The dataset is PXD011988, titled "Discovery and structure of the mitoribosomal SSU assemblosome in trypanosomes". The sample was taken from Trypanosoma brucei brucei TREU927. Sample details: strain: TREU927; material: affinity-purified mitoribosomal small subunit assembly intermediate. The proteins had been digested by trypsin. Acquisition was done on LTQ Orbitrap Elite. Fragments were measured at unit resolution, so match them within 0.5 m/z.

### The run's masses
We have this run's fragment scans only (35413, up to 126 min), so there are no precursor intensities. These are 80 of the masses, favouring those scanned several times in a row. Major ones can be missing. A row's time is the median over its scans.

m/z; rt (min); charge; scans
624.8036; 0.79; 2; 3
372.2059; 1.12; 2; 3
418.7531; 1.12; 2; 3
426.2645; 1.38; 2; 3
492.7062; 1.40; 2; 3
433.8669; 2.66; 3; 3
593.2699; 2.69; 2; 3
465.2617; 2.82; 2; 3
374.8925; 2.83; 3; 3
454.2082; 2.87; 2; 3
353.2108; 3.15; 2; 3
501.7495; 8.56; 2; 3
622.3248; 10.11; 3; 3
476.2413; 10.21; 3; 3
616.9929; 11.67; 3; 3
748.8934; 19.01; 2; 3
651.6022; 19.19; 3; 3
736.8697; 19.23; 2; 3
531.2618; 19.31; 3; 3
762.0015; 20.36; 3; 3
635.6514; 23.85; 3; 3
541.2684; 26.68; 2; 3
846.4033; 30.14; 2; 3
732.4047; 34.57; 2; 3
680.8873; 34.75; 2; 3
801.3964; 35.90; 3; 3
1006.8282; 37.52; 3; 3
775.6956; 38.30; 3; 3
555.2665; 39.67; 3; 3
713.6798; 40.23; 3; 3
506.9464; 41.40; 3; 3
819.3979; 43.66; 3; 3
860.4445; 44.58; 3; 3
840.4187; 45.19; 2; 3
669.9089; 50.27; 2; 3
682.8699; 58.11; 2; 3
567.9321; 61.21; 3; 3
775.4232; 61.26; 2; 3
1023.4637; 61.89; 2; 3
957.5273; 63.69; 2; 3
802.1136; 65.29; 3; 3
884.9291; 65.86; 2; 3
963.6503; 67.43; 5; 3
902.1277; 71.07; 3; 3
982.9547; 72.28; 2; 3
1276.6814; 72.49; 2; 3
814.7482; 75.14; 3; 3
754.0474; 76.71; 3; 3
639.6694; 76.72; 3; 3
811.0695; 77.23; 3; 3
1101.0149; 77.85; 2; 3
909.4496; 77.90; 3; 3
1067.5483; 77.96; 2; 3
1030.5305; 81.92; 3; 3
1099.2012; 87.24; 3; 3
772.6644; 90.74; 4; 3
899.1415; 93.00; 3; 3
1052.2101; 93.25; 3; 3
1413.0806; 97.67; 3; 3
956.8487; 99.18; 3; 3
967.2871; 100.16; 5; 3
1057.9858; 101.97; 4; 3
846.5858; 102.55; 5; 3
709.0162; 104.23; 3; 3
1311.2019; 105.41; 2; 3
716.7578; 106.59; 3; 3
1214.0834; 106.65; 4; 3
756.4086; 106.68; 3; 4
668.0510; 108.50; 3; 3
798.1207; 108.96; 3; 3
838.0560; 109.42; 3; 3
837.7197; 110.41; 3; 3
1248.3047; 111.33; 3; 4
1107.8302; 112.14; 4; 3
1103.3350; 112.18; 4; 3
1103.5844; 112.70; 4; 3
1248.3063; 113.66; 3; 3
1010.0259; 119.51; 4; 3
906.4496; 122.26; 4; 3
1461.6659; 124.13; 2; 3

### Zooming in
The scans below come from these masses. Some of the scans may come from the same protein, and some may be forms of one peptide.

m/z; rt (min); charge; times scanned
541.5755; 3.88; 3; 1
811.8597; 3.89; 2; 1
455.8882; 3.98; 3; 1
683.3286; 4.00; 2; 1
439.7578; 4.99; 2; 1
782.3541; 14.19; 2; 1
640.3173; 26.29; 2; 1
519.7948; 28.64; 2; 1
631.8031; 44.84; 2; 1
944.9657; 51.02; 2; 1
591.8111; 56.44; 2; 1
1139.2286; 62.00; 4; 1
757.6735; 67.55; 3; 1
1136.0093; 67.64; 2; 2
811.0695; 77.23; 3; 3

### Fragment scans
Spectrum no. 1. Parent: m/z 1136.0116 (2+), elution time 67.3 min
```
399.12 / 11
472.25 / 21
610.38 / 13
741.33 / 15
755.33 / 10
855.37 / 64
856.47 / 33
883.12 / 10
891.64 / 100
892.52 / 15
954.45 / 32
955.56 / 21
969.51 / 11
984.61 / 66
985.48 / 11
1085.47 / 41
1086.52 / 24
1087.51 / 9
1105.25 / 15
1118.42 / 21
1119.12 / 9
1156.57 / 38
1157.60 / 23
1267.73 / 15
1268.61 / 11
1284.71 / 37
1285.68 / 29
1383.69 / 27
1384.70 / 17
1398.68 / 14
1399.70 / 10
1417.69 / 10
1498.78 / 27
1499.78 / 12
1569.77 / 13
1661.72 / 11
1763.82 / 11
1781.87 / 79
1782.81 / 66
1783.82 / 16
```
Ranking:
1. TTTWPDADVQAMVNMYQDGK, probability 90%
Source protein: J domain-containing protein (Tb11.01.5190, Q382H7)
Labelled peaks:
  472.25 b4-H2O
  610.38 y5
  741.33 y6
  755.33 b7-H2O
  855.37 y7
  856.47 y7+i
  891.64 y16²⁺
  954.45 y8
  955.56 y8+i
  969.51 b9-H2O
  984.61 y17²⁺
  1085.47 y9
  1086.52 y9+i
  1156.57 y10
  1157.60 y10+i
  1284.71 y11
  1285.68 y11+i
  1383.69 y12
  1384.70 y12+i
  1398.68 b13-H2O
  1498.78 y13
  1499.78 y13+i
  1569.77 y14
  1661.72 b15
  1763.82 y16-H2O
  1781.87 y16
  1782.81 y16+i

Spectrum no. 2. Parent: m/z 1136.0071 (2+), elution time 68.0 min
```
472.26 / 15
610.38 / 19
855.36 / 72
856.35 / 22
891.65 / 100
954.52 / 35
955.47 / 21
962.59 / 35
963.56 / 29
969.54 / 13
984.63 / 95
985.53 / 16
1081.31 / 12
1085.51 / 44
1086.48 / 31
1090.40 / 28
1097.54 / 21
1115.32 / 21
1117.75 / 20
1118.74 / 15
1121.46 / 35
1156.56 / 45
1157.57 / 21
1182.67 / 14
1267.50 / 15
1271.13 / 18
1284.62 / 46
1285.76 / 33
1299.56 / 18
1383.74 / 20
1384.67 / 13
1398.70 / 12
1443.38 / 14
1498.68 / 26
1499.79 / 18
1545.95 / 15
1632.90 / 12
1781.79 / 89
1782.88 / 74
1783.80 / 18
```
The same precursor as scan 1. Recurring here: scan 1's y9, y10, y11, y12, y13, y16, y16²⁺ and y17²⁺.
Ranking:
1. TTTWPDADVQAMVNMYQDGK, probability 99%
Source protein: J domain-containing protein (Tb11.01.5190, Q382H7)
Labelled peaks:
  472.26 b4-H2O
  610.38 y5
  855.36 y7
  856.35 y7+i
  891.65 y16²⁺
  954.52 y8
  955.47 y8+i
  969.54 b9-H2O
  984.63 y17²⁺
  1085.51 y9
  1086.48 y9+i
  1097.54 b10-H2O
  1156.56 y10
  1157.57 y10+i
  1267.50 y11-NH3
  1284.62 y11
  1285.76 y11+i
  1299.56 b12-H2O
  1383.74 y12
  1384.67 y12+i
  1398.70 b13-H2O
  1498.68 y13
  1499.79 y13+i
  1781.79 y16
  1782.88 y16+i

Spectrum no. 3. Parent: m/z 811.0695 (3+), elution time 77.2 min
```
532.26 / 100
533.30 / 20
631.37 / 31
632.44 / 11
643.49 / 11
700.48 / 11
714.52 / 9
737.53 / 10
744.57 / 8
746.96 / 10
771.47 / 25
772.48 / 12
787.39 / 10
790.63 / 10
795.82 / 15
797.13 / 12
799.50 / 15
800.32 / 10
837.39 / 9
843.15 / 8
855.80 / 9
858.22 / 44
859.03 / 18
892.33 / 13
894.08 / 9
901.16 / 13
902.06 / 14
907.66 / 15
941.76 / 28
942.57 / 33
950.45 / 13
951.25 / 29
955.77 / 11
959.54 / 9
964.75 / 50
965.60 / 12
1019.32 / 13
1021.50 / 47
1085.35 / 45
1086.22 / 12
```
Ranking: no reliable match

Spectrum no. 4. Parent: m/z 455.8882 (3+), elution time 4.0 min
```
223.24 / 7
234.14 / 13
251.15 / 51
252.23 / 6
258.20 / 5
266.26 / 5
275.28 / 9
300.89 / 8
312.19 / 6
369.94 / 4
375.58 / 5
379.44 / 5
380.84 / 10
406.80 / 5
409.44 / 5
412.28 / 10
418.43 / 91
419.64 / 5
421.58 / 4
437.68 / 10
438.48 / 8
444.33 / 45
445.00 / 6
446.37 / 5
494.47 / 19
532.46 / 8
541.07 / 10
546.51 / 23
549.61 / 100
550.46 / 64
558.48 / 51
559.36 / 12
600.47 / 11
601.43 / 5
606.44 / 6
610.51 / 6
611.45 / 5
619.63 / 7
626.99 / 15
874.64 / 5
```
Ranking:
1. LHQLGGC[+57.0215]GMHQK, probability 99%
Source protein: J domain-containing protein (Tb11.01.5190, Q382H7)
Labelled peaks:
  223.24 a2
  251.15 b2
  258.20 y2-NH3
  275.28 y2
  300.89 y5²⁺
  379.44 b3
  380.84 y6²⁺
  409.44 y7²⁺
  412.28 y3
  418.43 y11³⁺
  437.68 y8²⁺
  494.47 y9²⁺
  532.46 b5-NH3
  546.51 b10²⁺
  558.48 y10²⁺
  600.47 y5
  601.43 y5+i
  606.44 b6
  610.51 b11²⁺
  626.99 y11²⁺
  874.64 y8

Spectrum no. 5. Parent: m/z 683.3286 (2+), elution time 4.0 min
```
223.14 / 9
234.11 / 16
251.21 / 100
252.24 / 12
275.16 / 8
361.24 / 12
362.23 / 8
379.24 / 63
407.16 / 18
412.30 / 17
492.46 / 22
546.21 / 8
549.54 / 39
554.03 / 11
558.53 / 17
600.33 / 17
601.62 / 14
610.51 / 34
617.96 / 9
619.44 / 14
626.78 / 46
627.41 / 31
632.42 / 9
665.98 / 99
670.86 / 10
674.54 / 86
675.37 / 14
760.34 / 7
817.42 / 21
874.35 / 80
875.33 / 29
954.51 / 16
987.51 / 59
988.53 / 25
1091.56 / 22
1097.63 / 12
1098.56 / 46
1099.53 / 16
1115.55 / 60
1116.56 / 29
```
Same neutral mass as scan 4, in a different charge state and at about the same time. Recurring here: scan 4's b3, b11²⁺, y2, y3, y5, y8, y10²⁺ and y11²⁺.
Ranking:
1. LHQLGGC[+57.0215]GMHQK, probability 99%
Source protein: J domain-containing protein (Tb11.01.5190, Q382H7)
Labelled peaks:
  223.14 a2
  251.21 b2
  275.16 y2
  361.24 b3-H2O
  379.24 b3
  412.30 y3
  492.46 b4
  549.54 b5
  558.53 y10²⁺
  600.33 y5
  610.51 b11²⁺
  626.78 y11²⁺
  674.54 prec-H2O²⁺
  760.34 y6
  817.42 y7
  874.35 y8
  875.33 y8+i
  954.51 b9
  987.51 y9
  988.53 y9+i
  1091.56 b10
  1098.56 y10-NH3
  1099.53 y10-NH3+i
  1115.55 y10
  1116.56 y10+i

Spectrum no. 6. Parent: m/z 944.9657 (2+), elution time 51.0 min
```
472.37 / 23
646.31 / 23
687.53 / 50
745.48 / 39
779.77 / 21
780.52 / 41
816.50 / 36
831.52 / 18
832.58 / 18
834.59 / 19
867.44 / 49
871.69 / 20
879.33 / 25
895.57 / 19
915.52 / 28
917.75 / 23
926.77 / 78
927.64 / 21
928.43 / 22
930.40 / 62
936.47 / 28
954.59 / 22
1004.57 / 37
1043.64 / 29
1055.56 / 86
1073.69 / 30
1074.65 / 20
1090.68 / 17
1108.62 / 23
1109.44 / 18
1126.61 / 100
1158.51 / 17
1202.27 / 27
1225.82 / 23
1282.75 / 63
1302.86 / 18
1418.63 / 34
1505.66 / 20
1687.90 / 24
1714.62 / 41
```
Ranking:
1. SAYATLGVATSSTFEDIR, probability 90%
Source protein: J domain-containing protein (Tb11.01.5190, Q382H7)
Labelled peaks:
  646.31 b7-H2O
  745.48 b8-H2O
  780.52 y6
  816.50 b9-H2O
  834.59 b9
  867.44 y7
  954.59 y8
  1004.57 b11-H2O
  1055.56 y9
  1108.62 y10-H2O
  1109.44 y10-H2O+i
  1126.61 y10
  1225.82 y11
  1282.75 y12

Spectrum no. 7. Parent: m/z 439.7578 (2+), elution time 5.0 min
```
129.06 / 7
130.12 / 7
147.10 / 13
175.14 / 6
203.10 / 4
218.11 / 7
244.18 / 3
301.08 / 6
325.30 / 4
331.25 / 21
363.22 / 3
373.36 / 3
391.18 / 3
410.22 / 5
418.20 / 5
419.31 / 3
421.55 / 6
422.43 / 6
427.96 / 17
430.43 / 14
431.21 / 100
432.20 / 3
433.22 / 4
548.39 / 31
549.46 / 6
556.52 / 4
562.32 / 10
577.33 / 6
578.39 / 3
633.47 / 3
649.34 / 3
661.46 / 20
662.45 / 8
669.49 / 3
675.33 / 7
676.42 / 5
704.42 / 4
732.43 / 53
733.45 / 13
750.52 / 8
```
Ranking:
1. RYVELAK, probability 65%
Source protein: J domain-containing protein (Tb11.01.5190, Q382H7), if the peptide is right
Labelled peaks:
  130.12 y1-NH3
  147.10 y1
  218.11 y2
  331.25 y3
  391.18 a3
  431.21 prec-H2O²⁺
  548.39 b4
  549.46 b4+i
  661.46 b5
  662.45 b5+i
  732.43 b6
  733.45 b6+i

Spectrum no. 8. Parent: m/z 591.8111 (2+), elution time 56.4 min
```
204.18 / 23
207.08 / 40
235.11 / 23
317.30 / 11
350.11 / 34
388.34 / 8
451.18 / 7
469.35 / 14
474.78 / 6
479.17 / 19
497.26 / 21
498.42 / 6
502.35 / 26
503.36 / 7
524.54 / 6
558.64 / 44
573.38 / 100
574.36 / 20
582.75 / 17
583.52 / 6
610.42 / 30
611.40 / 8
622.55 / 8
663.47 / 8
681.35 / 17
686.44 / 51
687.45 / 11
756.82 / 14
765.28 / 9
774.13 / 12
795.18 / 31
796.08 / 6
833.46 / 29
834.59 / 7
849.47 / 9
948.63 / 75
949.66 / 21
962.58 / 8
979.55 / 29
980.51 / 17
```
Ranking:
1. SFDFIANALGK, probability 99%
Source protein: J domain-containing protein (Tb11.01.5190, Q382H7)
Labelled peaks:
  204.18 y2
  207.08 a2
  235.11 b2
  317.30 y3
  350.11 b3
  388.34 y4
  469.35 a4
  474.78 y9²⁺
  479.17 b4-H2O
  497.26 b4
  498.42 b4+i
  502.35 y5
  503.36 y5+i
  573.38 y6
  574.36 y6+i
  582.75 prec-H2O²⁺
  610.42 b5
  611.40 b5+i
  681.35 b6
  686.44 y7
  687.45 y7+i
  833.46 y8
  834.59 y8+i
  849.47 b8-NH3
  948.63 y9
  949.66 y9+i
  962.58 b9-NH3
  979.55 b9
  980.51 b9+i

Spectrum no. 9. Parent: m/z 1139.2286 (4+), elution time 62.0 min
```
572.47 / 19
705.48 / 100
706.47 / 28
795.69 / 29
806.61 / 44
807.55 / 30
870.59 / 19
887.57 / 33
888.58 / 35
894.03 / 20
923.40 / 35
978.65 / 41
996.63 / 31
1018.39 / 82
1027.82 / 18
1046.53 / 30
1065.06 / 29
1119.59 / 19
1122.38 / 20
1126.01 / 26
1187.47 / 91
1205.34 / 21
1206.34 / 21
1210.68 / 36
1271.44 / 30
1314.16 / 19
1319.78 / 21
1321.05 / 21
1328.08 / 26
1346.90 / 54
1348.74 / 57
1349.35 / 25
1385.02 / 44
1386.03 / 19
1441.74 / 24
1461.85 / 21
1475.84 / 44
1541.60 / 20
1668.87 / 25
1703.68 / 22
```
Ranking:
1. ASSEHSYYAPHDEPYQPWHEEINPTFYEMMWEEMHR, probability 90%
Source protein: J domain-containing protein (Tb11.01.5190, Q382H7)
Labelled peaks:
  572.47 y4
  870.59 y6-NH3
  887.57 y6
  894.03 y13²⁺
  996.63 b9
  1018.39 y7
  1027.82 y23³⁺
  1205.34 y18²⁺
  1210.68 y28³⁺
  1271.44 b21²⁺
  1346.90 y20²⁺
  1385.02 b23²⁺
  1441.74 y10
  1703.68 b28²⁺

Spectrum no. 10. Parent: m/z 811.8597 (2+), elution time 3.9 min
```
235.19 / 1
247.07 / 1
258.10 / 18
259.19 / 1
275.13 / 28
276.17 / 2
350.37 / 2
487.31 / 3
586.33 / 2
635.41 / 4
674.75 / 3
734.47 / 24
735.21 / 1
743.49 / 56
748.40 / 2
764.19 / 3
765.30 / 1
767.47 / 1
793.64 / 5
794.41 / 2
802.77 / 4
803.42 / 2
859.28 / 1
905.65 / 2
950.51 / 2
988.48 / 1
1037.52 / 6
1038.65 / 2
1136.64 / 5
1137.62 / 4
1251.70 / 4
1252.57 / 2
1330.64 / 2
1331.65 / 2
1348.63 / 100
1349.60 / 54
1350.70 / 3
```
Ranking:
1. HHPDVSGEEGTGASSR, probability 99%
Source protein: J domain-containing protein (Tb11.01.5190, Q382H7)
Labelled peaks:
  258.10 b2-NH3
  275.13 b2
  487.31 b4
  586.33 b5
  635.41 y7
  674.75 y14²⁺
  734.47 y15-H2O²⁺
  743.49 y15²⁺
  988.48 b9
  1037.52 y11
  1038.65 y11+i
  1136.64 y12
  1137.62 y12+i
  1251.70 y13
  1252.57 y13+i
  1330.64 y14-H2O
  1348.63 y14
  1349.60 y14+i

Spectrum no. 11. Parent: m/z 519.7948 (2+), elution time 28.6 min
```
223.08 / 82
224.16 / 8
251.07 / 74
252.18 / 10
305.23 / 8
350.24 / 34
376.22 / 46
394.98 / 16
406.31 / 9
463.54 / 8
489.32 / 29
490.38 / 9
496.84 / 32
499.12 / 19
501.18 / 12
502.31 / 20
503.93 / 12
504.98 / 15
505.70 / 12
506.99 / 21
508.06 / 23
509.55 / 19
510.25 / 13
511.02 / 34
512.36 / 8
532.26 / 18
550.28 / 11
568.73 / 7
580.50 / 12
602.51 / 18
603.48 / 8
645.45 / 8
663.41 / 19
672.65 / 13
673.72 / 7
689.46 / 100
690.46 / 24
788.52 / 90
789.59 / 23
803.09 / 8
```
Ranking:
1. DSSFLLTKK, probability 50%
Source protein: B-VSG (BES08S10, G1CRM2), if the peptide is right
Labelled peaks:
  376.22 y3
  489.32 y4
  490.38 y4+i
  511.02 prec-H2O²⁺
  532.26 b5-H2O
  550.28 b5
  602.51 y5
  603.48 y5+i
  645.45 b6-H2O
  663.41 b6

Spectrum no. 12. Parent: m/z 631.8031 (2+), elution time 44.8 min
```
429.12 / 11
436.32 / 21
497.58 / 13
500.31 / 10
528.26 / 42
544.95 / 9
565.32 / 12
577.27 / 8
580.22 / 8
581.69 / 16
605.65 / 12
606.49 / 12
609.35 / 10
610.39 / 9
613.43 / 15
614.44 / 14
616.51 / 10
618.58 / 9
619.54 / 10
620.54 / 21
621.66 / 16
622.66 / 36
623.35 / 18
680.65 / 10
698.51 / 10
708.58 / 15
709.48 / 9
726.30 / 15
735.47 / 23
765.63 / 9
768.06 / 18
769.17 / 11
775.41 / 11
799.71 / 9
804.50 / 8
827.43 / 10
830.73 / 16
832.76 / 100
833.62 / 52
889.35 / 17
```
Ranking:
1. [-17.0265]-QTTDVVAEFNR, probability 90%
Source protein: J domain-containing protein (Tb11.01.5190, Q382H7)
Labelled peaks:
  429.12 b4
  436.32 y3
  528.26 b5
  565.32 y4
  609.35 b6-H2O
  622.66 prec-H2O²⁺
  735.47 y6
  827.43 b8

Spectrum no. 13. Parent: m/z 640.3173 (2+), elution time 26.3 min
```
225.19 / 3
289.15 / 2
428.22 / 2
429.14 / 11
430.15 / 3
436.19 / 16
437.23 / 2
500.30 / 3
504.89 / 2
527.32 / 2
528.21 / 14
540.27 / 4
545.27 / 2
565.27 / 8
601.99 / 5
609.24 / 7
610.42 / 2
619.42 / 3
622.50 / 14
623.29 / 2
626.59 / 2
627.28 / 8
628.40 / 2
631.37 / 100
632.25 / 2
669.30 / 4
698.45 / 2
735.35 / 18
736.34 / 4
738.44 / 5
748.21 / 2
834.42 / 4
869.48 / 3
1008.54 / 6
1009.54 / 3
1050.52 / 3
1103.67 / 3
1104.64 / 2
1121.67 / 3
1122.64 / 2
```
Compared with scan 12, the neutral mass is about 17.03 Da heavier. The peaks in common include that scan's y3, y4 and y6. Shifted by that mass: scan 12's b5 to 545.27.
Ranking:
1. QTTDVVAEFNR, probability 99%
Source protein: J domain-containing protein (Tb11.01.5190, Q382H7)
Labelled peaks:
  289.15 y2
  428.22 b4-H2O
  429.14 b4-NH3
  430.15 b4-NH3+i
  436.19 y3
  437.23 y3+i
  527.32 b5-H2O
  528.21 b5-NH3
  545.27 b5
  565.27 y4
  627.28 b6-NH3
  628.40 b6-NH3+i
  631.37 prec-H2O²⁺
  698.45 b7-NH3
  735.35 y6
  736.34 y6+i
  834.42 y7
  1050.52 y9

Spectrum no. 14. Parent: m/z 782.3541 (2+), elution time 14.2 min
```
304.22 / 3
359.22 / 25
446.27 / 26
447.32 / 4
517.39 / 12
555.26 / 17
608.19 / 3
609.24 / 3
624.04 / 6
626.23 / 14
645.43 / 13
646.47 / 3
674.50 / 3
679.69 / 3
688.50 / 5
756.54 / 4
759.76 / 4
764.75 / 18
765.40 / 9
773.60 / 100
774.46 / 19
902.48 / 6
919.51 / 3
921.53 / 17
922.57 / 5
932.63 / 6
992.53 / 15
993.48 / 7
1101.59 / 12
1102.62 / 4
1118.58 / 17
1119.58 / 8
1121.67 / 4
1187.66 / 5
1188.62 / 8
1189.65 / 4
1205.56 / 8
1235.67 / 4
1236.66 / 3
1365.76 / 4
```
Ranking:
1. QAENEAFEQASPSR, probability 99%
Source protein: J domain-containing protein (Tb11.01.5190, Q382H7)
Labelled peaks:
  359.22 y3
  446.27 y4
  447.32 y4+i
  517.39 y5
  555.26 b5-NH3
  626.23 b6-NH3
  645.43 y6
  646.47 y6+i
  756.54 y7-H2O
  773.60 prec-H2O²⁺
  774.46 y7
  902.48 b8-NH3
  919.51 b8
  921.53 y8
  922.57 y8+i
  992.53 y9
  993.48 y9+i
  1101.59 b10-NH3
  1102.62 b10-NH3+i
  1118.58 b10
  1119.58 b10+i
  1121.67 y10
  1187.66 b11-H2O
  1188.62 b11-NH3
  1189.65 b11-NH3+i
  1205.56 b11
  1235.67 y11
  1236.66 y11+i

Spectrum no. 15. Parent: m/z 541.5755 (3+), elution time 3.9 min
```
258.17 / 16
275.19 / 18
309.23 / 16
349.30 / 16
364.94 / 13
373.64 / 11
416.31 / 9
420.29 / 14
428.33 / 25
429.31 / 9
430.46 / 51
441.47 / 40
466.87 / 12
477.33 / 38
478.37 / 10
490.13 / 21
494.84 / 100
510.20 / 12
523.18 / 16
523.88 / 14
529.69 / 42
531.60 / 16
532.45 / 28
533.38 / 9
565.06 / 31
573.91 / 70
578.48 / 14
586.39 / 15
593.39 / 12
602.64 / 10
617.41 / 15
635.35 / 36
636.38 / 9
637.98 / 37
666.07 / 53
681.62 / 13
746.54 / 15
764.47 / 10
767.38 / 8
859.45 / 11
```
Same neutral mass as scan 10, at another charge and at about the same time. The peaks in common include scan 10's b2, b5 and y7.
Ranking:
1. HHPDVSGEEGTGASSR, probability 99%
Source protein: J domain-containing protein (Tb11.01.5190, Q382H7)
Labelled peaks:
  275.19 b2
  349.30 y3
  420.29 y4
  430.46 b8²⁺
  477.33 y5
  478.37 y5+i
  494.84 b9²⁺
  523.18 b10²⁺
  565.06 b11-H2O²⁺
  573.91 b11²⁺
  578.48 y6
  586.39 b5
  593.39 b12-H2O²⁺
  602.64 b12²⁺
  617.41 y7-H2O or y13-H2O²⁺
  635.35 y7
  636.38 y7+i
  637.98 b13²⁺
  681.62 b14²⁺
  764.47 y8
  859.45 b8

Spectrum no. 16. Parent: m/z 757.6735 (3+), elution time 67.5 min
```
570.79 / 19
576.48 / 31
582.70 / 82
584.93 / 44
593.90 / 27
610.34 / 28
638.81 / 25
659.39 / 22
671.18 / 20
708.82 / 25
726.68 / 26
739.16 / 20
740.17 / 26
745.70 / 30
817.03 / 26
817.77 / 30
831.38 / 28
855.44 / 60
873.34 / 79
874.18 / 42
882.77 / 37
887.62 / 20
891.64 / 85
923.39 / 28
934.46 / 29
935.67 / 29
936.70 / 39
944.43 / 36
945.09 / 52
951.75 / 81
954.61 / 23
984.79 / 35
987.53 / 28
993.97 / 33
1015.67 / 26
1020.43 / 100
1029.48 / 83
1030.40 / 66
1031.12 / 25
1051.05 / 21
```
Same neutral mass as scan 2, in a different charge state and at about the same time. The peaks in common include that scan's y5, y7, y8, y16²⁺ and y17²⁺.
Ranking:
1. TTTWPDADVQAMVNMYQDGK, probability 90%
Source protein: J domain-containing protein (Tb11.01.5190, Q382H7)
Labelled peaks:
  584.93 b11-H2O²⁺
  593.90 b11²⁺
  610.34 y5
  659.39 b12²⁺
  708.82 b13²⁺
  831.38 b15²⁺
  855.44 y7
  891.64 y16²⁺
  954.61 y8
  984.79 y17²⁺
  987.53 b9

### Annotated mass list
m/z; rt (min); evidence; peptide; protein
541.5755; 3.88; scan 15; HHPDVSGEEGTGASSR; J domain-containing protein (Q382H7)
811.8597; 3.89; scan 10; HHPDVSGEEGTGASSR; J domain-containing protein (Q382H7)
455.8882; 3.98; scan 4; LHQLGGC[+57.0215]GMHQK; J domain-containing protein (Q382H7)
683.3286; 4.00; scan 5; LHQLGGC[+57.0215]GMHQK; J domain-containing protein (Q382H7)
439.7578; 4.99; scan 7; RYVELAK (uncertain); J domain-containing protein (Q382H7), if the peptide is right
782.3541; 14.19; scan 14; QAENEAFEQASPSR; J domain-containing protein (Q382H7)
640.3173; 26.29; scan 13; QTTDVVAEFNR; J domain-containing protein (Q382H7)
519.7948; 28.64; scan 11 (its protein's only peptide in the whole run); DSSFLLTKK (uncertain); BES08S10, if the peptide is right (rests on one peptide)
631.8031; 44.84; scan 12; [-17.0265]-QTTDVVAEFNR; J domain-containing protein (Q382H7)
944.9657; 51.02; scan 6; SAYATLGVATSSTFEDIR; J domain-containing protein (Q382H7)
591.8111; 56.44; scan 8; SFDFIANALGK; J domain-containing protein (Q382H7)
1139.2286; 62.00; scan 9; ASSEHSYYAPHDEPYQPWHEEINPTFYEMMWEEMHR; J domain-containing protein (Q382H7)
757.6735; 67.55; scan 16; TTTWPDADVQAMVNMYQDGK; J domain-containing protein (Q382H7)
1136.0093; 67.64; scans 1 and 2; TTTWPDADVQAMVNMYQDGK; J domain-containing protein (Q382H7)
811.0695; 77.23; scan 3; unassigned; -

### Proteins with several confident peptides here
- Scans 1, 2, 4, 5, 6, 8, 9, 10, 12, 13, 14, 15 and 16: 8 peptides of J domain-containing protein (Tb11.01.5190, Q382H7). These scans cover residues 89-106, 116-131, 145-156, 166-215 and 257-298 of its 413 residues. Scan 7 may belong here too.